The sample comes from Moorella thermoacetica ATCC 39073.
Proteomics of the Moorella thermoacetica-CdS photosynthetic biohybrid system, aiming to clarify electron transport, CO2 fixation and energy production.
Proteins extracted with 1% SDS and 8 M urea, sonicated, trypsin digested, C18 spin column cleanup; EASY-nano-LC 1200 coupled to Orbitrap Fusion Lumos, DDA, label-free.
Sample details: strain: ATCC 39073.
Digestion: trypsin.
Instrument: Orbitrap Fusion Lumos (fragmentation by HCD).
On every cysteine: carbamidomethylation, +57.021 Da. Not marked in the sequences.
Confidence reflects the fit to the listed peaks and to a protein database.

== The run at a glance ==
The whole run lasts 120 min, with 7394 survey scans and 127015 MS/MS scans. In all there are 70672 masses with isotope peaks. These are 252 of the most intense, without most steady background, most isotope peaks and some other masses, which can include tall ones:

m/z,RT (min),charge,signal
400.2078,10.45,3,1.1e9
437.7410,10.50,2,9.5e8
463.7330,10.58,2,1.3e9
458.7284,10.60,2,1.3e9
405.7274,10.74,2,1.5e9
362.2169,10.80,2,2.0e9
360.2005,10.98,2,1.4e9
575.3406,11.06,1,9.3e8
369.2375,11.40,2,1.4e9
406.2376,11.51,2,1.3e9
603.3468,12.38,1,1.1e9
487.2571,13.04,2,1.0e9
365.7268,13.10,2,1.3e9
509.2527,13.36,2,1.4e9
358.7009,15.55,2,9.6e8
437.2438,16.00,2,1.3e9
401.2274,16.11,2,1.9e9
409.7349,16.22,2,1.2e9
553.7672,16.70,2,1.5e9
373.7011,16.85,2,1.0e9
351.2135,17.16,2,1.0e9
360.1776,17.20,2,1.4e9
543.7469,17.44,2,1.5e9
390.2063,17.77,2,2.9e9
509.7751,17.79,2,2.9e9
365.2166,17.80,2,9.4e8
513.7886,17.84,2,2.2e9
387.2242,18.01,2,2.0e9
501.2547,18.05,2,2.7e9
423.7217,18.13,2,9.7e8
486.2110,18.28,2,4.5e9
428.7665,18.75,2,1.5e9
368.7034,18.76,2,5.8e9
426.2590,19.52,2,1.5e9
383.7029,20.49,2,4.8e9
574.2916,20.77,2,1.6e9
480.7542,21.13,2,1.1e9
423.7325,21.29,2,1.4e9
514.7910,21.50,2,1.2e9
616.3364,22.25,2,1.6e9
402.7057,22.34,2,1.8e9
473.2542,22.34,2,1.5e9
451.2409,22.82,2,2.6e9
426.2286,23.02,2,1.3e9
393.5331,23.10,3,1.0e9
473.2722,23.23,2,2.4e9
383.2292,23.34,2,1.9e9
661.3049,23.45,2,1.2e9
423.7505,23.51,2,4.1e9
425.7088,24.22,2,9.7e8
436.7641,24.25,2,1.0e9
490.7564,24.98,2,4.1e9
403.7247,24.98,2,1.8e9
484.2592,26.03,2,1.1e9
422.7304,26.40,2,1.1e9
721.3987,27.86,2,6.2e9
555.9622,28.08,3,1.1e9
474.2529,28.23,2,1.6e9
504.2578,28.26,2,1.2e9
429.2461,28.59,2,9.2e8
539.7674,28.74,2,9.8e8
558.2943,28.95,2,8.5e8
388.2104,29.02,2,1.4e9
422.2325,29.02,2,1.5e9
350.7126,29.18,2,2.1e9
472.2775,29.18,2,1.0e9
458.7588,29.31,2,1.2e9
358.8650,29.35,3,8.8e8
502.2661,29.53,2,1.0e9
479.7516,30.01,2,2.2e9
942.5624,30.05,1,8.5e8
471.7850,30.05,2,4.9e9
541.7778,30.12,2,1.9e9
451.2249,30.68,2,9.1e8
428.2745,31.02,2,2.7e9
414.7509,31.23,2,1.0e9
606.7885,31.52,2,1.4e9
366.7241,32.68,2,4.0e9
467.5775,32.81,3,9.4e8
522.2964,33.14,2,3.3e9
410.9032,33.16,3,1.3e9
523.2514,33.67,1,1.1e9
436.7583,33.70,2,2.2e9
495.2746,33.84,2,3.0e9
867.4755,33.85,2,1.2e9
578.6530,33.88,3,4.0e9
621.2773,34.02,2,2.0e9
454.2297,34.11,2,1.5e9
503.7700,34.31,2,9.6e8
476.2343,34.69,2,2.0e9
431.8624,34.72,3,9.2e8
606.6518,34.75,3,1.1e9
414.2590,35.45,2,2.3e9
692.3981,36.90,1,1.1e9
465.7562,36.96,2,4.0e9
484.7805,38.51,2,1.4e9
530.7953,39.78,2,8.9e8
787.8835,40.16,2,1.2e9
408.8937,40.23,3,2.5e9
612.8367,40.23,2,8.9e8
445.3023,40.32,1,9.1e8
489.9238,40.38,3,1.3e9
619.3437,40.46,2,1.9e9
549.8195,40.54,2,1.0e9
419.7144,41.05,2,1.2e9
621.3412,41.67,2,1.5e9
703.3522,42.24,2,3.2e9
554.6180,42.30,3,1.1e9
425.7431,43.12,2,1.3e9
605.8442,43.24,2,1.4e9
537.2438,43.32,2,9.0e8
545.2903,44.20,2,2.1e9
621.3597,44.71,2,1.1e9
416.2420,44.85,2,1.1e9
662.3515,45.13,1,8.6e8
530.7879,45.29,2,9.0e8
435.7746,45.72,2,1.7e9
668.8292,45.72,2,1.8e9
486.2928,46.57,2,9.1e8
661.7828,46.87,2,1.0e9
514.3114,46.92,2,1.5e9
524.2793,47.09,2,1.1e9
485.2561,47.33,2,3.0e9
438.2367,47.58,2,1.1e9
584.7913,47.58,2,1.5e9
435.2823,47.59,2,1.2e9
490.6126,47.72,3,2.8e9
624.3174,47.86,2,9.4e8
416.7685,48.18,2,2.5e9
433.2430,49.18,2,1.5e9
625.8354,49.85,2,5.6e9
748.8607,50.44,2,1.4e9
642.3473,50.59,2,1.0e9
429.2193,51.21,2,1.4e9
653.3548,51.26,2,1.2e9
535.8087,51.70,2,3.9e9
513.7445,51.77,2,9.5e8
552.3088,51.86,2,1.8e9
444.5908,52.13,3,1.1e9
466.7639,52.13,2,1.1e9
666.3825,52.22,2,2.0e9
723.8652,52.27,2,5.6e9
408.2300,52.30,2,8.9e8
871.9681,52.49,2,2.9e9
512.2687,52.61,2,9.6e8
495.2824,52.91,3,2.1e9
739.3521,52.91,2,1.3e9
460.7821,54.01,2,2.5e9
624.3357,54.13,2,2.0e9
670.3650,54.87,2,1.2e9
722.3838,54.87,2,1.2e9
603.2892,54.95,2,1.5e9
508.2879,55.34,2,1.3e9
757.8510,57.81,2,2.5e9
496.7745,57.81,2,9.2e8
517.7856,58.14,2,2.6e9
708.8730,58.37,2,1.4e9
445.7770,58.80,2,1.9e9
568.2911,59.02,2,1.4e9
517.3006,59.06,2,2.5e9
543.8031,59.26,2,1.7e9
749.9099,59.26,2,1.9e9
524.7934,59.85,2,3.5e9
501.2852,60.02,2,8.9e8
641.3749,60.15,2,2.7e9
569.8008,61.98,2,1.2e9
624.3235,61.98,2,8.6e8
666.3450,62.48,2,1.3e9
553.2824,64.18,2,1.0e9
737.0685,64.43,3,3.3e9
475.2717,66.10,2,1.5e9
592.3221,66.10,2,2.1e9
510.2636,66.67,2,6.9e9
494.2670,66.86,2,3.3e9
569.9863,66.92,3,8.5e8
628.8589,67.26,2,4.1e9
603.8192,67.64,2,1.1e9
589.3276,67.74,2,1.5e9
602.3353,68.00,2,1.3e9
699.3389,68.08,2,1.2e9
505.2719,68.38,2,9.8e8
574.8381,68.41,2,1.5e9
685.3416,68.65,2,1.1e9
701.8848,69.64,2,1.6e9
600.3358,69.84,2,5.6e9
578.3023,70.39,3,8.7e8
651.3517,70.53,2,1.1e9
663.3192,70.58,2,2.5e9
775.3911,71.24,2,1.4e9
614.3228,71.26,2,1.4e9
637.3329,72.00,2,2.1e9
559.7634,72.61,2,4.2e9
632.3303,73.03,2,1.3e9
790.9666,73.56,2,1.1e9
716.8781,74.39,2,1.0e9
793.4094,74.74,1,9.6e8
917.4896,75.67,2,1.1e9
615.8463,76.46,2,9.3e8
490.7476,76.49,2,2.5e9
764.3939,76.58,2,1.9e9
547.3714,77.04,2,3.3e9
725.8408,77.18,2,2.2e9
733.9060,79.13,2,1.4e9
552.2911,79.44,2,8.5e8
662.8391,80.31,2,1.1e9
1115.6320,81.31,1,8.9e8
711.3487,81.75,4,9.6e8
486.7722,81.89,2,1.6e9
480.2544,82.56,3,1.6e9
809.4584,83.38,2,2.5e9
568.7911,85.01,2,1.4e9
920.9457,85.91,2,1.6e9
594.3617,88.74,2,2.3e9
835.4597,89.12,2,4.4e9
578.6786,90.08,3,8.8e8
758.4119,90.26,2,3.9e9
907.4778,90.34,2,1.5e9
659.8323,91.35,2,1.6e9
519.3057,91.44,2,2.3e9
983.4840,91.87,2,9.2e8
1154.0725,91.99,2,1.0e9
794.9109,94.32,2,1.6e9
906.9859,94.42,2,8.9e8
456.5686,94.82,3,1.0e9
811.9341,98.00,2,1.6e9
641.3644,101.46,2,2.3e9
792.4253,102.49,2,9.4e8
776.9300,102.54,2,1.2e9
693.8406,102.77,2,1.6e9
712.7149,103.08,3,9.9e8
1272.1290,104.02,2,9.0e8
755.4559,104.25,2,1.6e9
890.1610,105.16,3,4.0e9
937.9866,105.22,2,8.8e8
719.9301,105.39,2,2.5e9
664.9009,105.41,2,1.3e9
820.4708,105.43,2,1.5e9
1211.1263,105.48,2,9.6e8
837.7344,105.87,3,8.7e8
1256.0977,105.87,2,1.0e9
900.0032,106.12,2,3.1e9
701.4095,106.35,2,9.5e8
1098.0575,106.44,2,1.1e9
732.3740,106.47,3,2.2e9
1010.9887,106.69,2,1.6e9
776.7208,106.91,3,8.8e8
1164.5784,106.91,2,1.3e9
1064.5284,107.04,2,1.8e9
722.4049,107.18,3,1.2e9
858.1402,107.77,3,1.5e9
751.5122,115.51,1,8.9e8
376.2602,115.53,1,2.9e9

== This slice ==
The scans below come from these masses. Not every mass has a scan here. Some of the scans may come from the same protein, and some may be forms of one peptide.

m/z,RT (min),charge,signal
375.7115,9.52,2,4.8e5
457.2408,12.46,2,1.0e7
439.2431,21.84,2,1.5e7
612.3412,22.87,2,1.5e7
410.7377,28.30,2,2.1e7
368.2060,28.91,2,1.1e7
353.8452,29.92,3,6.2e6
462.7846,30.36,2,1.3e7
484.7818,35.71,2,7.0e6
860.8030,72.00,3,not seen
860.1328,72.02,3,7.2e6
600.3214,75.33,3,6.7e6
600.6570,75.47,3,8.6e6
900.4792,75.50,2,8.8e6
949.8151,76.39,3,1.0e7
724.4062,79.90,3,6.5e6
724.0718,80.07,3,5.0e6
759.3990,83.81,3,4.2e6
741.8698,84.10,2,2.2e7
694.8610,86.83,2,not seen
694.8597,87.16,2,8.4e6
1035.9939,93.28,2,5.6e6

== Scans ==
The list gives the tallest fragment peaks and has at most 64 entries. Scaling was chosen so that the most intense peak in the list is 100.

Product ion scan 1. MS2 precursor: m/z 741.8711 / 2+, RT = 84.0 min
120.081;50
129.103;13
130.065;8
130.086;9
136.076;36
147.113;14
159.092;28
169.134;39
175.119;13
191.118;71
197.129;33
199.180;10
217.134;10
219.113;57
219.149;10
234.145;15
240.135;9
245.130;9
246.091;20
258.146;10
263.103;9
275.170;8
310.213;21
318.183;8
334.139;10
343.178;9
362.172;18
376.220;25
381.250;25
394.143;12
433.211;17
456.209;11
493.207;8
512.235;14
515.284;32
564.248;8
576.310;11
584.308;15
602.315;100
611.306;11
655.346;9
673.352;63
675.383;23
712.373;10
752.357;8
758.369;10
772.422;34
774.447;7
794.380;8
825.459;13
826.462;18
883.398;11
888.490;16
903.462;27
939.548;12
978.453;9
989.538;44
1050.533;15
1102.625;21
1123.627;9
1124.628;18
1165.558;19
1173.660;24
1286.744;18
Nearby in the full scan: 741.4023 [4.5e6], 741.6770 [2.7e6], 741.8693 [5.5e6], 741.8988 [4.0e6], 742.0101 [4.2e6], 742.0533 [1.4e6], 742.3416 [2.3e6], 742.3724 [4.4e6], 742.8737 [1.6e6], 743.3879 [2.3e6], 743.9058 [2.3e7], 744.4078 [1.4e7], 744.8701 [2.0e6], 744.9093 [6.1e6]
Sequences that fit:
  AFVDFMVAPETQK - firm, 99%
Explained peaks: 120.081 imm(F); 129.103 y(1)-H2O; 130.086 y(1)-NH3; 147.113 y(1); 191.118 a(2); 219.113 b(2); 258.146 y(2)-NH3; 263.103 internal-DF; 275.170 y(2); 318.183 b(3); 362.172 internal-FVD; 376.220 y(3); 394.143 internal-DFM; 433.211 b(4); 456.209 internal-PETQ; 584.308 y(5)-H2O; 602.315 y(5); 655.346 y(6)-H2O; 673.352 y(6); 772.422 y(7); 903.462 y(8); 1050.533 y(9); 1165.558 y(10)
Likely also present: IIGDHTDMYAQGYFVYDSK (3+), giving 234.145 y(2); 512.235 y(4); 611.306 y(5); 752.357 b(7); 758.369 y(6); 883.398 b(8); 978.453 y(8)

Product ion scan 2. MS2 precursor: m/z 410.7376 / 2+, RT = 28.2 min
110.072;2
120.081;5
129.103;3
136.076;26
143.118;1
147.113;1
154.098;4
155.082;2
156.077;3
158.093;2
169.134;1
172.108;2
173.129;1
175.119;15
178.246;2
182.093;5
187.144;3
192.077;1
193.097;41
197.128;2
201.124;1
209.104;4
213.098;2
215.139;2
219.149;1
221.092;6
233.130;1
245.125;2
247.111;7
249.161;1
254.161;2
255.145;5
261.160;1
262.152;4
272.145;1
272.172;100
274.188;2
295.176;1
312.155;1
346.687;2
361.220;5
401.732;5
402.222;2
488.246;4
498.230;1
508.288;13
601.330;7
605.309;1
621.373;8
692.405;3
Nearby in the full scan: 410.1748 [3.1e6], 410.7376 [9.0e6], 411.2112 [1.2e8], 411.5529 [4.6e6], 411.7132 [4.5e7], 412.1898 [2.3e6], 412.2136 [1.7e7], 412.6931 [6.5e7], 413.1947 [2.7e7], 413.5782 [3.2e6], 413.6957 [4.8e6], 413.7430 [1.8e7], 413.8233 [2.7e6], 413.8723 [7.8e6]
Sequences that fit:
  QAIFVSR - firm, 99%
Explained peaks: 120.081 imm(F); 158.093 y(1)-NH3; 172.108 a(2); 175.119 y(1); 182.093 b(2)-H2O; 245.125 y(2)-NH3; 262.152 y(2); 295.176 b(3)-H2O; 361.220 y(3); 401.732 prec-H2O^2; 402.222 prec-NH3^2; 508.288 y(4); 621.373 y(5); 692.405 y(6)

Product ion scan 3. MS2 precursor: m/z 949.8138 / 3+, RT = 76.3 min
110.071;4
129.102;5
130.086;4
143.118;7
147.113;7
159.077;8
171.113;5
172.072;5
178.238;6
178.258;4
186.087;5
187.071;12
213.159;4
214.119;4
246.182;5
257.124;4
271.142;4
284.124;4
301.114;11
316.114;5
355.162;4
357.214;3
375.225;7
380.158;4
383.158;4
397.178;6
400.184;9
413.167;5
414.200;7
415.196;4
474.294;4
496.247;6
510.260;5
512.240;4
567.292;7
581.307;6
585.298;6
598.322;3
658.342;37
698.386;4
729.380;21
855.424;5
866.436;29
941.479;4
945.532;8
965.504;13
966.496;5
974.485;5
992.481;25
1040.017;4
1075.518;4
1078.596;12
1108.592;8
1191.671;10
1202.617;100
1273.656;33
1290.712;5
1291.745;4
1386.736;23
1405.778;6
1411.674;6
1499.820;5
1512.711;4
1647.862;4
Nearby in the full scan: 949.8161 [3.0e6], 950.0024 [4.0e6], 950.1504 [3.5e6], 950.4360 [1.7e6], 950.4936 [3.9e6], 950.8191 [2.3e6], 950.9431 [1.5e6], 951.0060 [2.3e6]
Sequences that fit:
  AVGTGQALAMGDQGNADVLLVHAPADEVK - firm, 99%
Explained peaks: 110.071 imm(H); 129.102 y(1)-H2O; 130.086 y(1)-NH3; 143.118 a(2); 147.113 y(1); 171.113 b(2); 246.182 y(2); 257.124 internal-GQA; 284.124 internal-PAD; 301.114 internal-GDQ; 316.114 internal-ADE; 355.162 internal-APAD; 357.214 y(3)-H2O; 375.225 y(3); 400.184 internal-NADV; 413.167 internal-PADE; 496.247 b(6)-H2O; 567.292 b(7)-H2O; 585.298 b(7); 658.342 y(6); 698.386 b(8); 729.380 y(7); 866.436 y(8); 965.504 y(9); 974.485 y(19)^2; 1040.017 y(20)^2; 1075.518 y(21)^2; 1078.596 y(10); 1191.671 y(11); 1405.778 y(13); 1647.862 y(16)

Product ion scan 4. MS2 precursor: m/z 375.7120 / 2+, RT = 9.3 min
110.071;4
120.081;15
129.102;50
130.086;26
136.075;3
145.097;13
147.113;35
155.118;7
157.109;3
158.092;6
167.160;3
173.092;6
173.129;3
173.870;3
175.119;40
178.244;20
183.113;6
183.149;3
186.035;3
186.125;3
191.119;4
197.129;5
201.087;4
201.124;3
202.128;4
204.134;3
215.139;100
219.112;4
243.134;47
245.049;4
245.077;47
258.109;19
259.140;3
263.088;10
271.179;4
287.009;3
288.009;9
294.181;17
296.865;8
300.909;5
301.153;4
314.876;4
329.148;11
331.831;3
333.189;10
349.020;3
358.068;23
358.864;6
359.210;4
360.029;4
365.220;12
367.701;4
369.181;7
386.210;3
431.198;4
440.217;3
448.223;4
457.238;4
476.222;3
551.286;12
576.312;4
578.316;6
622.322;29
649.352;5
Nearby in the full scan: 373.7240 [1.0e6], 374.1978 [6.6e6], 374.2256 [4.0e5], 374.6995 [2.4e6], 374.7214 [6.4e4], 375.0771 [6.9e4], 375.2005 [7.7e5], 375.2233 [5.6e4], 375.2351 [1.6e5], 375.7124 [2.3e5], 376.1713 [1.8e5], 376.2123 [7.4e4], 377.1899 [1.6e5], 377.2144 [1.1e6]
Sequences that fit:
  KAADAFK - firm, 99%
Explained peaks: 120.081 imm(F); 129.102 y(1)-H2O; 130.086 y(1)-NH3; 147.113 y(1); 183.113 b(2)-NH3; 258.109 internal-AAD; 271.179 b(3); 294.181 y(2); 329.148 internal-AADA; 365.220 y(3); 369.181 b(4)-NH3; 386.210 b(4); 440.217 b(5)-NH3; 457.238 b(5); 551.286 y(5); 622.322 y(6)

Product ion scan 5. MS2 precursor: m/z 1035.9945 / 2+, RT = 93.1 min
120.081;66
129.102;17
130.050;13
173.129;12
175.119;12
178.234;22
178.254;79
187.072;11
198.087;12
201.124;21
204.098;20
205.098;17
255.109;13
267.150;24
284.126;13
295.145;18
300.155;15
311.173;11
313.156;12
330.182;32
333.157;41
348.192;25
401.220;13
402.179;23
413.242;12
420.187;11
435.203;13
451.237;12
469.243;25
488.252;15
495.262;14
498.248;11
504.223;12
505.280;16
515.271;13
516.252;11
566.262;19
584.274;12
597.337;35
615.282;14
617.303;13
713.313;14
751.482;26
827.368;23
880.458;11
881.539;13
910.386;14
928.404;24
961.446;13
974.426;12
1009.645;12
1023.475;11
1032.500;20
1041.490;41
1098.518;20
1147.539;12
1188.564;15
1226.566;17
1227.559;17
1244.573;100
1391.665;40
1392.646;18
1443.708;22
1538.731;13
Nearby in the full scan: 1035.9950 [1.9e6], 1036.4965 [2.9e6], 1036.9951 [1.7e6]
Sequences that fit:
  FGQSLFFPDAGKDENTLGQ - firm, 99%
Explained peaks: 120.081 imm(F); 130.050 y(1)-NH3; 187.072 y(2)-NH3; 204.098 y(2); 205.098 b(2); 284.126 internal-PDA; 300.155 y(3)-NH3; 330.182 internal-SLF-H2O; 333.157 b(3); 348.192 internal-SLF; 402.179 b(4)-H2O; 420.187 b(4); 469.243 internal-PDAGK; 495.262 internal-SLFF; 505.280 internal-LFFP; 515.271 b(5)-H2O; 516.252 b(5)-NH3; 827.368 b(15)^2; 961.446 y(9); 1032.500 y(10); 1147.539 y(11); 1226.566 y(12)-H2O; 1227.559 y(12)-NH3; 1244.573 y(12); 1391.665 y(13); 1392.646 b(13)-H2O; 1538.731 y(14)

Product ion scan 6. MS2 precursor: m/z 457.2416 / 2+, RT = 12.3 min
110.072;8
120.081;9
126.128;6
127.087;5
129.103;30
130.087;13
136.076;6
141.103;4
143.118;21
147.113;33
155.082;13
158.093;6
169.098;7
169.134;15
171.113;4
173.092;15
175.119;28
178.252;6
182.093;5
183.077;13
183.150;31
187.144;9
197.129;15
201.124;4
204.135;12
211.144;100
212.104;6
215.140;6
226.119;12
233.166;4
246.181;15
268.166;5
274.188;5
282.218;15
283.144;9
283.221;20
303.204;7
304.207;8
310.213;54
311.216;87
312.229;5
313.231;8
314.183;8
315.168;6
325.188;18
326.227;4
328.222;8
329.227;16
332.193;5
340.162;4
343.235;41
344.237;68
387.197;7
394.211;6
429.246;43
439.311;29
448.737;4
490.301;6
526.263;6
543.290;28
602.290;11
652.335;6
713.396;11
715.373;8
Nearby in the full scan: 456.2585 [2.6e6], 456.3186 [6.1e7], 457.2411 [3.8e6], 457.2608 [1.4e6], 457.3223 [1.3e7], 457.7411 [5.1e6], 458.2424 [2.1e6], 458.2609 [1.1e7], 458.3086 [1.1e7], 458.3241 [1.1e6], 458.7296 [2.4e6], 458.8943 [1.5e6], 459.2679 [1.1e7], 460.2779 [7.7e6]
Sequences that fit:
  EAGINPQGK - firm, 99%
Explained peaks: 129.103 y(1)-H2O; 130.087 y(1)-NH3; 147.113 y(1); 173.092 a(2); 183.077 b(2)-H2O; 204.135 y(2); 314.183 y(3)-H2O; 315.168 y(3)-NH3; 332.193 y(3); 429.246 y(4); 526.263 y(5)-NH3; 543.290 y(5); 713.396 y(7)

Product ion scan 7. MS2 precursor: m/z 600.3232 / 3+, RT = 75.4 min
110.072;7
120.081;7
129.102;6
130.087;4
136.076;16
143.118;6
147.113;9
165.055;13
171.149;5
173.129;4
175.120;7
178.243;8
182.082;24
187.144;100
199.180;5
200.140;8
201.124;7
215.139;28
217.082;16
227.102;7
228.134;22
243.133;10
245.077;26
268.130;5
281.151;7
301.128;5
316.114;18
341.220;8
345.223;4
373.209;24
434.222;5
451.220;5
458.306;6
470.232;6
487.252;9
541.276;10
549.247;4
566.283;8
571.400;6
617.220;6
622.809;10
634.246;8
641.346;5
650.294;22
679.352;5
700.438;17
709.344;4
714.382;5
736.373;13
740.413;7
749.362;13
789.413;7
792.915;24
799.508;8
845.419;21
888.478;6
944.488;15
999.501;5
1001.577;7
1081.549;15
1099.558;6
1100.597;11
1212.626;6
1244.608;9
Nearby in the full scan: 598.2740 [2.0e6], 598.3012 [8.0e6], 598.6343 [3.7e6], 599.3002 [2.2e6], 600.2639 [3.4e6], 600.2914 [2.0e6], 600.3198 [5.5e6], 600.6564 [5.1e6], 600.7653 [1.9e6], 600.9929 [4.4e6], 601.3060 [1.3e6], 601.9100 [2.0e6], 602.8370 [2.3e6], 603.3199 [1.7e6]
Sequences that fit:
  TLLNIYHVMQVNPEK - firm, 99%
Explained peaks: 110.072 imm(H); 129.102 y(1)-H2O; 130.087 y(1)-NH3; 136.076 imm(Y); 147.113 y(1); 187.144 a(2); 200.140 internal-LN-CO; 215.139 b(2); 227.102 internal-PE; 228.134 internal-LN; 301.128 internal-YH; 341.220 internal-LLN; 373.209 y(3); 487.252 y(4); 541.276 y(9)^2; 622.809 y(10)^2; 679.352 y(11)^2; 714.382 y(6); 736.373 y(12)^2; 792.915 y(13)^2; 845.419 y(7); 944.488 y(8); 1081.549 y(9); 1244.608 y(10)
Likely also present: VGDEVEIIGLR (2+), giving 175.120 y(1); 345.223 y(3); 458.306 y(4); 700.438 y(6); 799.508 y(7); 1100.597 y(10)

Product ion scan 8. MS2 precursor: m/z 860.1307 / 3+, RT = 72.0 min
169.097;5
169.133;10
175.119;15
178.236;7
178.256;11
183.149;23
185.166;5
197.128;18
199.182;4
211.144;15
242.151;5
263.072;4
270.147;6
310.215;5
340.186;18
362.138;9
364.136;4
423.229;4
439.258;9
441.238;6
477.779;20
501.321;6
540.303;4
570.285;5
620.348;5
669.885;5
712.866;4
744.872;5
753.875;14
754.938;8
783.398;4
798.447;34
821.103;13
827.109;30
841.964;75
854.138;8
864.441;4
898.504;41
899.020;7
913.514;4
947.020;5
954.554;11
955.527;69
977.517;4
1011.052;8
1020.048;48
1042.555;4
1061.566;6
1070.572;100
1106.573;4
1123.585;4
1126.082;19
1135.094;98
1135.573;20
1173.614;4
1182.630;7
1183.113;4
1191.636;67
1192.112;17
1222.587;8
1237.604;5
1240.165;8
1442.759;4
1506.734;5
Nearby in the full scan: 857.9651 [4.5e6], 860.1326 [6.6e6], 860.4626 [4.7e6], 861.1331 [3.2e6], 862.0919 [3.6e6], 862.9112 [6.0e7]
Sequences that fit:
  VPLETENLSSGLVVADRPAEVQVR - firm, 99%
Explained peaks: 169.097 internal-PA; 169.133 a(2); 175.119 y(1); 183.149 internal-PL-CO; 197.128 b(2); 211.144 internal-PL; 310.215 b(3); 340.186 internal-PLE; 439.258 b(4); 441.238 internal-PLET; 477.779 y(8)^2; 501.321 y(4); 540.303 b(5); 620.348 y(11)^2; 669.885 y(12)^2; 754.938 y(14)^2; 783.398 b(7); 798.447 y(7); 827.109 y(23)^3; 841.964 y(16)^2; 854.138 prec-H2O^3; 898.504 y(17)^2; 947.020 y(18)-NH3^2; 954.554 y(8); 955.527 y(18)^2; 1011.052 y(19)-H2O^2; 1020.048 y(19)^2; 1061.566 y(20)-H2O^2; 1070.572 y(20)^2; 1123.585 y(10)-NH3; 1126.082 y(21)-H2O^2; 1135.094 y(21)^2; 1182.630 y(22)-H2O^2; 1183.113 y(22)-NH3^2; 1191.636 y(22)^2; 1240.165 y(23)^2

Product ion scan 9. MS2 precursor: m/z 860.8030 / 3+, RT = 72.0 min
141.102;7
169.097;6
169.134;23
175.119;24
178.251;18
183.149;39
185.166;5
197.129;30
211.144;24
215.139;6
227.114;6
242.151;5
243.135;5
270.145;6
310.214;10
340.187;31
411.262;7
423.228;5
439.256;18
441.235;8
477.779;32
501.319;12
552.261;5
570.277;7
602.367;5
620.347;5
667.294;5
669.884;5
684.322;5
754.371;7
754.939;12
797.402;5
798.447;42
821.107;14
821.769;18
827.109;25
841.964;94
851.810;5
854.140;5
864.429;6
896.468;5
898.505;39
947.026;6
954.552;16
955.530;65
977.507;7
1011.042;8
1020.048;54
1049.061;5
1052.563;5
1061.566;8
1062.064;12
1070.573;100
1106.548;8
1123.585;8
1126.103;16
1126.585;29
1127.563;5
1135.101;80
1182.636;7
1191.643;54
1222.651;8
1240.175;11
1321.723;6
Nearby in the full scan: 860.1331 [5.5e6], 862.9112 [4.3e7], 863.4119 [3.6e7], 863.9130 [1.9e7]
Sequences that fit:
  VPLETENLSSGLVVADRPAEVQVR via the M+2 peak - firm, 99%
Explained peaks: 141.102 internal-PA-CO; 169.097 internal-PA; 169.134 a(2); 175.119 y(1); 183.149 internal-PL-CO; 197.129 b(2); 211.144 internal-PL; 215.139 internal-LE-CO; 243.135 internal-LE; 310.214 b(3); 340.187 internal-PLE; 411.262 a(4); 439.256 b(4); 441.235 internal-PLET; 477.779 y(8)^2; 501.319 y(4); 570.277 internal-PLETE; 620.347 y(11)^2; 669.884 y(12)^2; 684.322 internal-PLETEN; 754.939 y(14)^2; 798.447 y(7); 827.109 y(23)^3; 841.964 y(16)^2; 854.140 prec-H2O^3; 896.468 b(8); 898.505 y(17)^2; 947.026 y(18)-NH3^2; 954.552 y(8); 955.530 y(18)^2; 1011.042 y(19)-H2O^2; 1020.048 y(19)^2; 1052.563 y(9)-NH3; 1061.566 y(20)-H2O^2; 1062.064 y(20)-NH3^2; 1070.573 y(20)^2; 1123.585 y(10)-NH3; 1126.103 y(21)-H2O^2; 1126.585 y(21)-NH3^2; 1127.563 b(11); 1135.101 y(21)^2; 1182.636 y(22)-H2O^2; 1191.643 y(22)^2; 1222.651 b(12)-H2O; 1240.175 y(23)^2; 1321.723 b(13)-H2O

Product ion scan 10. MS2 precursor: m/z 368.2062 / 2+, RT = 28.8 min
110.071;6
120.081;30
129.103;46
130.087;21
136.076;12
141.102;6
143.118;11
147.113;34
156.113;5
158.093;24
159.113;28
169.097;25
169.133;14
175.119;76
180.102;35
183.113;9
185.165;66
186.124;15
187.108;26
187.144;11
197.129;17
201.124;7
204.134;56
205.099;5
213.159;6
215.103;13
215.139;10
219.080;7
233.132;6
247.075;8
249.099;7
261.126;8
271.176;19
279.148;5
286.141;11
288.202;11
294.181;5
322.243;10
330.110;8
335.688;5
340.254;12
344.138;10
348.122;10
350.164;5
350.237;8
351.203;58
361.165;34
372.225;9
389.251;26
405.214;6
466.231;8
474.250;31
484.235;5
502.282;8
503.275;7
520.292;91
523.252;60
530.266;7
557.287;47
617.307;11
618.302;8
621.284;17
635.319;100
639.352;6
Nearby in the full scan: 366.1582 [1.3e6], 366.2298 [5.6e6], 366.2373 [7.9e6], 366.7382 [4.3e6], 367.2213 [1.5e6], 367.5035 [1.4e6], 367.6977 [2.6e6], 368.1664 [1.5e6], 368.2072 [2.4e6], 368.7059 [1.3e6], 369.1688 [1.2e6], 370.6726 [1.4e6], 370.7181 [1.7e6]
Sequences that fit:
  VIGDFGK - good, 90%
Explained peaks: 120.081 imm(F); 129.103 y(1)-H2O; 130.087 y(1)-NH3; 147.113 y(1); 185.165 a(2); 186.124 y(2)-H2O; 187.108 y(2)-NH3; 204.134 y(2); 213.159 b(2); 286.141 internal-IGD; 351.203 y(3); 466.231 y(4); 523.252 y(5)

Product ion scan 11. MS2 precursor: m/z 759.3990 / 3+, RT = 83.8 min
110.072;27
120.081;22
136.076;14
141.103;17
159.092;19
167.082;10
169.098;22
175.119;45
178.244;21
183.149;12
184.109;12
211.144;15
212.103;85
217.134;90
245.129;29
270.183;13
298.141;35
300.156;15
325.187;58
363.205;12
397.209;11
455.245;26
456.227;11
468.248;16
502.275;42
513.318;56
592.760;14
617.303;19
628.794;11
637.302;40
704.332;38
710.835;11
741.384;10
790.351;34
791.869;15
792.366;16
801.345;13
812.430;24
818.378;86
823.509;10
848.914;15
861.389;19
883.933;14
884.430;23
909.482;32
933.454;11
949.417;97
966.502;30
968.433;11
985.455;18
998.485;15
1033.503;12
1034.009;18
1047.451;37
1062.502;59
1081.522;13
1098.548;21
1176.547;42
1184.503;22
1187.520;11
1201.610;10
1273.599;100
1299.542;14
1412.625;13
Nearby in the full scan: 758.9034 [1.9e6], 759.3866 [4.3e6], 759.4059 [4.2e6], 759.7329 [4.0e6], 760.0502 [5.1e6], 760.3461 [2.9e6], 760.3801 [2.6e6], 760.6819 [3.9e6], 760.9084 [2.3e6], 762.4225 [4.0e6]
Sequences that fit:
  QLVMHNDFIIVGPPSDPAGIR - good, 90%
Explained peaks: 110.072 imm(H); 120.081 imm(F); 175.119 y(1); 455.245 y(9)^2; 513.318 y(5); 812.430 y(8); 909.482 y(9); 966.502 y(10); 968.433 b(8)-NH3; 985.455 b(8); 1081.522 b(9)-NH3; 1098.548 b(9)
Likely also present: LPAEVAIAVLDHGEAPQGMSDR (3+), giving 211.144 b(2); 790.351 y(7); 861.389 y(8); 1047.451 y(10); 1299.542 y(12); 1412.625 y(13)

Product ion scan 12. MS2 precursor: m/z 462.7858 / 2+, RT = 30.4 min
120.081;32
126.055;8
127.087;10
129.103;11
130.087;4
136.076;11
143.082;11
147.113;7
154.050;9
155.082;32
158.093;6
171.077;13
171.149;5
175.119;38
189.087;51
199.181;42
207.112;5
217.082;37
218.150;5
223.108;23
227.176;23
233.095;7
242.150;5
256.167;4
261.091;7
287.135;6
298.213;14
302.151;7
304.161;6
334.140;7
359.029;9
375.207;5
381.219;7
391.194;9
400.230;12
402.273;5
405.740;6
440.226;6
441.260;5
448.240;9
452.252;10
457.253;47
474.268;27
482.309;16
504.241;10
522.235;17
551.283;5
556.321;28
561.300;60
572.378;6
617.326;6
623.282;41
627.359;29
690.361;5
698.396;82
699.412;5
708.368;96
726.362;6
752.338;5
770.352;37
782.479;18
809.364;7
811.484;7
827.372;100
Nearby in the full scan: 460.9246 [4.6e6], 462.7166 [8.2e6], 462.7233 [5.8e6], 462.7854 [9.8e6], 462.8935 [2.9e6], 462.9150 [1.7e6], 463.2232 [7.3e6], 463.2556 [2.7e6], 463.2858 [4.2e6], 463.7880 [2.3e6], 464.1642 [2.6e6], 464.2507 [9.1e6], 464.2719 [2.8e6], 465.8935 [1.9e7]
Sequences that fit: unknown

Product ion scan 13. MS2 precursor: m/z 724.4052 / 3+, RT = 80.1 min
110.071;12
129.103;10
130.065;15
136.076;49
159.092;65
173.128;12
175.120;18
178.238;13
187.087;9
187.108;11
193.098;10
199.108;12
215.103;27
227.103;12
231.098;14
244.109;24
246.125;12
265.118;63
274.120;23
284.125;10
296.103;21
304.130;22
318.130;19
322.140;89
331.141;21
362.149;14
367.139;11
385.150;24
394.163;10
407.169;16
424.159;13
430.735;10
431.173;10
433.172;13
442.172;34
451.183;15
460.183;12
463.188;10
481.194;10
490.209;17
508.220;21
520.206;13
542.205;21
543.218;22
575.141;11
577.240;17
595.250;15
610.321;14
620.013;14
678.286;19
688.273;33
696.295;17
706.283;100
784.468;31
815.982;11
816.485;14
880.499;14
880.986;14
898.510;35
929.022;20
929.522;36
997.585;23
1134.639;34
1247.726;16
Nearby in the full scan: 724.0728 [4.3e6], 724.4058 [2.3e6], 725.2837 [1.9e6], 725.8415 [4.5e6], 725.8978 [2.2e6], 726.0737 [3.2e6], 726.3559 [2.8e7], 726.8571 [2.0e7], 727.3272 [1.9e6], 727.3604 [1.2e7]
Sequences that fit:
  VDVPEGINVIHVNPAQVTIR via the M+1 peak - firm, 99%
Explained peaks: 110.071 imm(H); 175.120 y(1); 187.108 a(2); 215.103 b(2); 784.468 y(7); 815.982 y(15)^2; 816.485 y(15)^2+i; 880.499 y(16)^2; 898.510 y(8); 929.022 y(17)^2; 929.522 y(17)^2+i; 997.585 y(9); 1134.639 y(10); 1247.726 y(11)

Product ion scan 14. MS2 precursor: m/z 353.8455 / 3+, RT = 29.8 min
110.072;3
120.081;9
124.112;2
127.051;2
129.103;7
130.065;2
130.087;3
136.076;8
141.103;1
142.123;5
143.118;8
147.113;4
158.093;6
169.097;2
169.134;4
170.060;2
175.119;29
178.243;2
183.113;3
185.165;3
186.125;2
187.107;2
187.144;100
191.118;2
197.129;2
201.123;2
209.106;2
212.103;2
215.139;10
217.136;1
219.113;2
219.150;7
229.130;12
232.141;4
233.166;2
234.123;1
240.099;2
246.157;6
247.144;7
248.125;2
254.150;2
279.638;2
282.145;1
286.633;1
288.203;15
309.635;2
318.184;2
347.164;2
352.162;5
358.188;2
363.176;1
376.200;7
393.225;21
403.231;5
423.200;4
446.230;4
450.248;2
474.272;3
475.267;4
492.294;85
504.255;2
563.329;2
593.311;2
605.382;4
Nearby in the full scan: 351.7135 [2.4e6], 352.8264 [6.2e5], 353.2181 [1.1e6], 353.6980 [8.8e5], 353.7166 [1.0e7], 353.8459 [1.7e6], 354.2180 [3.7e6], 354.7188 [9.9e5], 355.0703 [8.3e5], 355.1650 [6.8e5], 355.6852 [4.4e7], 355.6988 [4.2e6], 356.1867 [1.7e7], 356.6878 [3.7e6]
Sequences that fit:
  DVHAYADLR - firm, 99%
Explained peaks: 110.072 imm(H); 136.076 imm(Y); 158.093 y(1)-NH3; 175.119 y(1); 187.107 a(2); 212.103 b(4)^2; 288.203 y(2); 352.162 b(3); 403.231 y(3); 423.200 b(4); 474.272 y(4)

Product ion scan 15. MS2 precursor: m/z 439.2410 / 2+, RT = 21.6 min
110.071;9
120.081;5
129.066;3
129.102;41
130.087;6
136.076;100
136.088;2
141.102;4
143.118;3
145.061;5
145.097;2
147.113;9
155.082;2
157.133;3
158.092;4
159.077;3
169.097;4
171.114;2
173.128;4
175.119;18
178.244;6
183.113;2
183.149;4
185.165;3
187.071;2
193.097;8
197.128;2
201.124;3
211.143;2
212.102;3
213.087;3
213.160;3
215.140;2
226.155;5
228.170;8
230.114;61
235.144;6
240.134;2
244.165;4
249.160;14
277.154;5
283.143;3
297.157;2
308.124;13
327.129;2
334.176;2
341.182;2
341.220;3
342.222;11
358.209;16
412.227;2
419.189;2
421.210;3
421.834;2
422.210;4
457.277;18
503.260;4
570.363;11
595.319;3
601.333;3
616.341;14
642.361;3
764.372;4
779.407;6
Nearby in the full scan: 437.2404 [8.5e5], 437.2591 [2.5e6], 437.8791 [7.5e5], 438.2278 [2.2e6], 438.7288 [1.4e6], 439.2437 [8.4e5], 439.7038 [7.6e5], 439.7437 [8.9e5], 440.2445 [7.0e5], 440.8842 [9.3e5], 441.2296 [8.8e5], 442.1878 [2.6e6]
Sequences that fit:
  SGYIVKPN - firm, 98%
Explained peaks: 136.076 imm(Y); 145.061 b(2); 185.165 internal-IV-CO; 212.102 y(2)-H2O; 213.087 y(2)-NH3; 213.160 internal-IV; 226.155 internal-KP; 228.170 internal-VK; 230.114 y(2); 249.160 internal-YI-CO; 277.154 internal-YI; 308.124 b(3); 334.176 internal-GYI; 341.182 y(3)-NH3; 358.209 y(3); 421.210 b(4); 457.277 y(4); 570.363 y(5)

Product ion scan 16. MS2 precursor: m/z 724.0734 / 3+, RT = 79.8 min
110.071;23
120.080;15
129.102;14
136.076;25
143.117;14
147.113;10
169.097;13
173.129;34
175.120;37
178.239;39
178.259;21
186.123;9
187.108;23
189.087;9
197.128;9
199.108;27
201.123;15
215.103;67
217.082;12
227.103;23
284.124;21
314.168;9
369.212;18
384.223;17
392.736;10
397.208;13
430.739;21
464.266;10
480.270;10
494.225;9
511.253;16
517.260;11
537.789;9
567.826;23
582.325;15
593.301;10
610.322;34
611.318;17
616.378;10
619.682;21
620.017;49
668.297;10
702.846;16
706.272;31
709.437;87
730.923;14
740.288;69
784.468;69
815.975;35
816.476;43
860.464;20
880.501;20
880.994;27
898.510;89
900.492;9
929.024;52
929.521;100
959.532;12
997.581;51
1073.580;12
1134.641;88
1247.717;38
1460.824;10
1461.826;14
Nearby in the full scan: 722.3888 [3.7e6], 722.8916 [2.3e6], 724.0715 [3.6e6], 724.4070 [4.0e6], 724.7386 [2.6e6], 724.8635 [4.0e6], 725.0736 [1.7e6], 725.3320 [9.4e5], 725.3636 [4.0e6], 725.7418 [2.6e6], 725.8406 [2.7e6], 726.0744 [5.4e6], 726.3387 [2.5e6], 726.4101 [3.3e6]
Sequences that fit:
  VDVPEGINVIHVNPAQVTIR - firm, 99%
Explained peaks: 110.071 imm(H); 169.097 internal-PA; 173.129 internal-VT-CO; 175.120 y(1); 186.123 y(3)-H2O^2; 187.108 a(2); 197.128 internal-VP; 199.108 internal-PE-CO; 201.123 internal-VT; 215.103 b(2); 227.103 internal-PE; 284.124 internal-PEG; 314.168 b(3); 384.223 y(7)-NH3^2; 392.736 y(7)^2; 397.208 internal-PEGI; 511.253 internal-PEGIN; 567.826 y(10)^2; 610.322 internal-PEGINV; 616.378 y(5); 619.682 y(17)^3; 730.923 y(13)^2; 784.468 y(7); 815.975 y(15)^2; 816.476 y(15)^2+i; 880.501 y(16)^2; 898.510 y(8); 929.024 y(17)^2; 929.521 y(17)^2+i; 997.581 y(9); 1134.641 y(10); 1247.717 y(11); 1460.824 y(13); 1461.826 y(13)+i

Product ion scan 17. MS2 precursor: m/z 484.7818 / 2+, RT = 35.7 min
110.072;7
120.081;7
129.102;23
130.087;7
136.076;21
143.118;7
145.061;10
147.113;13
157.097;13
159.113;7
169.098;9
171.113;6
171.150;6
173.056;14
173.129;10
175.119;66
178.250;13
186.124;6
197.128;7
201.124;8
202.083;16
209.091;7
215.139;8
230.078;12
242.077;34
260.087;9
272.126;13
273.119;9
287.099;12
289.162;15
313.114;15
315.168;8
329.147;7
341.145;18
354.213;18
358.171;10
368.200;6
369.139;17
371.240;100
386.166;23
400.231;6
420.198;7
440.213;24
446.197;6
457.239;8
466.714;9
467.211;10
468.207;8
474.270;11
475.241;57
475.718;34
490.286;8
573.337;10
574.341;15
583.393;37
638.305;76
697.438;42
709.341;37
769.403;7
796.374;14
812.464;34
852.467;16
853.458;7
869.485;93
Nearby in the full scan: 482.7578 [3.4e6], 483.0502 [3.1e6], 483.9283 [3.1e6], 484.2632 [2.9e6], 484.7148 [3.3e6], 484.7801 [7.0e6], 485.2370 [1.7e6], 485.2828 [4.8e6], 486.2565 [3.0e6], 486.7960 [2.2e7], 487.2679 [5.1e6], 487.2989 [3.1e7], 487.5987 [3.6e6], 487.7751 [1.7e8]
Sequences that fit:
  VGDNVLPVR - firm, 99%
Explained peaks: 129.102 a(2); 157.097 b(2); 175.119 y(1); 197.128 internal-PV; 202.083 internal-DN-CO; 230.078 internal-DN; 272.126 b(3); 287.099 internal-GDN; 329.147 internal-DNV; 354.213 y(3)-NH3; 358.171 a(4); 369.139 b(4)-NH3; 371.240 y(3); 386.166 b(4); 468.207 b(5)-NH3; 583.393 y(5); 697.438 y(6); 812.464 y(7); 852.467 y(8)-NH3; 869.485 y(8)
Likely also present: DGSAYWNR (2+), giving 173.056 b(2); 260.087 b(3); 289.162 y(2); 475.241 y(3); 638.305 y(4); 709.341 y(5); 796.374 y(6)

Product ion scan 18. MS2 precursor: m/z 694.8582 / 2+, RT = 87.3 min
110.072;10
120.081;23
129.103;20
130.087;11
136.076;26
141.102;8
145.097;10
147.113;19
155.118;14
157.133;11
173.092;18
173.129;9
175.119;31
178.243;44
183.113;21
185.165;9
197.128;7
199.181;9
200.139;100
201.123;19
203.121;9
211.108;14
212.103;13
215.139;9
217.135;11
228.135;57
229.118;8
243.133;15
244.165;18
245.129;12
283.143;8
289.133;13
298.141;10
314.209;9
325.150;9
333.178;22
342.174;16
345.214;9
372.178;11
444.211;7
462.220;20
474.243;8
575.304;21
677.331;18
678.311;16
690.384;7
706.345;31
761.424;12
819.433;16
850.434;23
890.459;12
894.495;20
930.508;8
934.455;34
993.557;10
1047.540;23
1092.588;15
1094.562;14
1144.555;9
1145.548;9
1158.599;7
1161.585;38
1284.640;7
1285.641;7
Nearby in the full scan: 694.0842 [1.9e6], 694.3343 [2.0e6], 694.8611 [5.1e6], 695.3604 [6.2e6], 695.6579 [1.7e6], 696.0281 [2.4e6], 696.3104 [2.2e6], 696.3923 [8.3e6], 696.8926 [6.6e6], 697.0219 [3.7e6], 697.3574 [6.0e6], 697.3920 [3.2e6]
Sequences that fit:
  NLNLDIMLEGEK - firm, 99%
Explained peaks: 129.103 y(1)-H2O; 130.087 y(1)-NH3; 147.113 y(1); 200.139 a(2); 201.123 internal-LD-CO; 211.108 b(2)-NH3; 215.139 internal-LE-CO; 228.135 b(2); 229.118 internal-LD; 243.133 internal-LE; 325.150 b(3)-NH3; 333.178 y(3); 342.174 b(3); 444.211 y(4)-H2O; 462.220 y(4); 575.304 y(5); 706.345 y(6); 819.433 y(7); 934.455 y(8); 1047.540 y(9); 1144.555 y(10)-NH3; 1161.585 y(10)

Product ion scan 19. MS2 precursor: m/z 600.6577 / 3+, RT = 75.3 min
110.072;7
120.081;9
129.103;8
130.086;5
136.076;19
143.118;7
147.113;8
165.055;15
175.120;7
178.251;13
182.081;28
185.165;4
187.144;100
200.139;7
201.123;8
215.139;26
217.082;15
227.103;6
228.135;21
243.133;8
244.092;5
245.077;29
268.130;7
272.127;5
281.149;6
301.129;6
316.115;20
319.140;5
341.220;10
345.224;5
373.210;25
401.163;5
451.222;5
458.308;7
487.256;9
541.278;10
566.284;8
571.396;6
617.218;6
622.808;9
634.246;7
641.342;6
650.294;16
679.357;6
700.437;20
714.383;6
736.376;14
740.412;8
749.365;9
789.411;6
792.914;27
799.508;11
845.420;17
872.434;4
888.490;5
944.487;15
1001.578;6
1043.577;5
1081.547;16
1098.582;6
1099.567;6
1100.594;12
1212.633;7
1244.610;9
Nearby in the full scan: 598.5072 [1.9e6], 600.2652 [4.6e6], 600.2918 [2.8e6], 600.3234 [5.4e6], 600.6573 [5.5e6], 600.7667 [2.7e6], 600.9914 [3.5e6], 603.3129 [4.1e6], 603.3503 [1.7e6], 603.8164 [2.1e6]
Sequences that fit:
  TLLNIYHVMQVNPEK via the M+1 peak - firm, 99%
Explained peaks: 110.072 imm(H); 129.103 y(1)-H2O; 130.086 y(1)-NH3; 136.076 imm(Y); 147.113 y(1); 187.144 a(2); 200.139 internal-LN-CO; 215.139 b(2); 227.103 internal-PE; 228.135 internal-LN; 301.129 internal-YH; 341.220 internal-LLN; 373.210 y(3); 487.256 y(4); 541.278 y(9)^2; 622.808 y(10)^2; 679.357 y(11)^2; 714.383 y(6); 736.376 y(12)^2; 792.914 y(13)^2; 845.420 y(7); 944.487 y(8); 1081.547 y(9); 1244.610 y(10)

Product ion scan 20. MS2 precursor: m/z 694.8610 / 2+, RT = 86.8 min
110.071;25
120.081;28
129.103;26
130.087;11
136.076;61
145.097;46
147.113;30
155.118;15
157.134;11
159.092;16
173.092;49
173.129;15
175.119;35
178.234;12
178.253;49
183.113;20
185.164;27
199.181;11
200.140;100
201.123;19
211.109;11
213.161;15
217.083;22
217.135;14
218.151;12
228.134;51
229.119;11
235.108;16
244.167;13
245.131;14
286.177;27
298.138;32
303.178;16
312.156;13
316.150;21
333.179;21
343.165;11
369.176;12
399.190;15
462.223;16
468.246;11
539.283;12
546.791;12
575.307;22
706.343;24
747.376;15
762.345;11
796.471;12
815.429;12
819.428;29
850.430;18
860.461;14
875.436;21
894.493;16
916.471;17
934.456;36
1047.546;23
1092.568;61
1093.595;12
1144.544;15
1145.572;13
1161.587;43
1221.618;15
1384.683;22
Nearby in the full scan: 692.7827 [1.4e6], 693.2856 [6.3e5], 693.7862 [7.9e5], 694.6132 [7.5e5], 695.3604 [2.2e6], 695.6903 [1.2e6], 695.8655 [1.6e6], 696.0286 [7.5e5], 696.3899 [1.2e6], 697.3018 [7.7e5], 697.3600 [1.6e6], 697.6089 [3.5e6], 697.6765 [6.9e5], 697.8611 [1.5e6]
The same precursor as scan 18 and at about the same time. Shared peaks include scan 18's y(3), y(4), y(5), y(6), y(7), y(8), y(9) and y(10).
Sequences that fit:
  NLNLDIMLEGEK - firm, 99%
Explained peaks: 129.103 y(1)-H2O; 130.087 y(1)-NH3; 147.113 y(1); 200.140 a(2); 211.109 b(2)-NH3; 228.134 b(2); 316.150 y(3)-NH3; 333.179 y(3); 343.165 internal-NLD; 462.223 y(4); 575.307 y(5); 706.343 y(6); 819.428 y(7); 934.456 y(8); 1047.546 y(9); 1144.544 y(10)-NH3; 1161.587 y(10)

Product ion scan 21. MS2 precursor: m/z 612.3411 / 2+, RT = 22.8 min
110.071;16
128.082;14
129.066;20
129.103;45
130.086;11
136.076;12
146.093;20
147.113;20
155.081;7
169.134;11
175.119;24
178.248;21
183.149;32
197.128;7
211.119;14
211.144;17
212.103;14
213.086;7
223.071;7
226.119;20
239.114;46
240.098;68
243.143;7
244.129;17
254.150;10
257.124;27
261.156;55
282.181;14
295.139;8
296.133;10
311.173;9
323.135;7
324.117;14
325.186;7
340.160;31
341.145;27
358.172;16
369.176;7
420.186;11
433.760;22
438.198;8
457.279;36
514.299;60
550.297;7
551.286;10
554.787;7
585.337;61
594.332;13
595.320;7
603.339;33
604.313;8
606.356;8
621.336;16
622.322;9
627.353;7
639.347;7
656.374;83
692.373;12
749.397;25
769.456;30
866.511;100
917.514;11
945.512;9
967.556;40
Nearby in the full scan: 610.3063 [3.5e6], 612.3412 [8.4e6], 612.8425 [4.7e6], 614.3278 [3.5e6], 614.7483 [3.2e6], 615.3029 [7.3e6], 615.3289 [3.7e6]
Sequences that fit:
  QQTPLAAGPVNK - firm, 99%
Explained peaks: 129.066 internal-AG; 129.103 y(1)-H2O; 130.086 y(1)-NH3; 147.113 y(1); 155.081 internal-GP; 169.134 internal-PV-CO; 183.149 internal-PL-CO; 197.128 internal-PV; 211.144 internal-PL; 226.119 internal-AGP; 239.114 b(2)-H2O; 240.098 b(2)-NH3; 243.143 y(2)-H2O; 244.129 y(2)-NH3; 254.150 internal-GPV; 257.124 b(2); 261.156 y(2); 282.181 internal-PLA; 311.173 internal-PVN; 325.186 internal-AGPV; 340.160 b(3)-H2O; 341.145 b(3)-NH3; 358.172 b(3); 433.760 y(9)^2; 438.198 b(4)-NH3; 457.279 y(4); 514.299 y(5); 550.297 b(5)-H2O; 551.286 b(5)-NH3; 585.337 y(6); 603.339 prec-H2O^2; 621.336 b(6)-H2O; 622.322 b(6)-NH3; 639.347 b(6); 656.374 y(7); 692.373 b(7)-H2O; 749.397 b(8)-H2O; 769.456 y(8); 866.511 y(9); 945.512 b(10)-H2O; 967.556 y(10)

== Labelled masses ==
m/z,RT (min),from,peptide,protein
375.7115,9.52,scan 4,KAADAFK,"Extracellular solute-binding protein, family 1 (Q2RMD3)"
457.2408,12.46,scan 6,EAGINPQGK,"Extracellular solute-binding protein, family 1 (Q2RMD3)"
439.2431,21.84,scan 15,SGYIVKPN,"Extracellular solute-binding protein, family 1 (Q2RMD3)"
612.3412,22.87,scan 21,QQTPLAAGPVNK,"Extracellular solute-binding protein, family 1 (Q2RMD3)"
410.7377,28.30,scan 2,QAIFVSR,"Extracellular solute-binding protein, family 1 (Q2RMD3)"
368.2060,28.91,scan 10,VIGDFGK,"Extracellular solute-binding protein, family 1 (Q2RMD3)"
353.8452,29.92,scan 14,DVHAYADLR,YbbR-like protein (Q2RGA5)
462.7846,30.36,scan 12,unlabelled,-
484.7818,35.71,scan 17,VGDNVLPVR,YbbR-like protein (Q2RGA5)
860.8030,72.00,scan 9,VPLETENLSSGLVVADRPAEVQVR via the M+2 peak,YbbR-like protein (Q2RGA5)
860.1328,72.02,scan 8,VPLETENLSSGLVVADRPAEVQVR,YbbR-like protein (Q2RGA5)
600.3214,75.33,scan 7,TLLNIYHVMQVNPEK,"Extracellular solute-binding protein, family 1 (Q2RMD3)"
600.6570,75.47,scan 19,TLLNIYHVMQVNPEK via the M+1 peak,"Extracellular solute-binding protein, family 1 (Q2RMD3)"
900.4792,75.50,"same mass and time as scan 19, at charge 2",TLLNIYHVMQVNPEK via the M+1 peak,"Extracellular solute-binding protein, family 1 (Q2RMD3)"
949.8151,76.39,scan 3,AVGTGQALAMGDQGNADVLLVHAPADEVK,"Extracellular solute-binding protein, family 1 (Q2RMD3)"
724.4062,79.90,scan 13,VDVPEGINVIHVNPAQVTIR via the M+1 peak,YbbR-like protein (Q2RGA5)
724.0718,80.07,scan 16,VDVPEGINVIHVNPAQVTIR,YbbR-like protein (Q2RGA5)
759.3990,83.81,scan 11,QLVMHNDFIIVGPPSDPAGIR,"Extracellular solute-binding protein, family 1 (Q2RMD3)"
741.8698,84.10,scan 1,AFVDFMVAPETQK,"Extracellular solute-binding protein, family 1 (Q2RMD3)"
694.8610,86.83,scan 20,NLNLDIMLEGEK,"Extracellular solute-binding protein, family 1 (Q2RMD3)"
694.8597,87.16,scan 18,NLNLDIMLEGEK,"Extracellular solute-binding protein, family 1 (Q2RMD3)"
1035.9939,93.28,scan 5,FGQSLFFPDAGKDENTLGQ,"Extracellular solute-binding protein, family 1 (Q2RMD3)"

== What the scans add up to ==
- Scans 1, 2, 3, 4, 5, 6, 7, 10, 11, 15, 18, 19, 20 and 21: 12 peptides of Extracellular solute-binding protein, family 1 (Moth_0067, Q2RMD3). These scans cover residues 34-45, 72-108, 119-139, 143-149, 155-161, 177-185, 221-247, 260-279 and 282-300 of its 300 residues.
- Scans 8, 9, 13, 14, 16 and 17: 4 peptides of YbbR-like protein (Moth_2247, Q2RGA5). These scans cover residues 40-63, 78-86 and 90-118 of its 316 residues.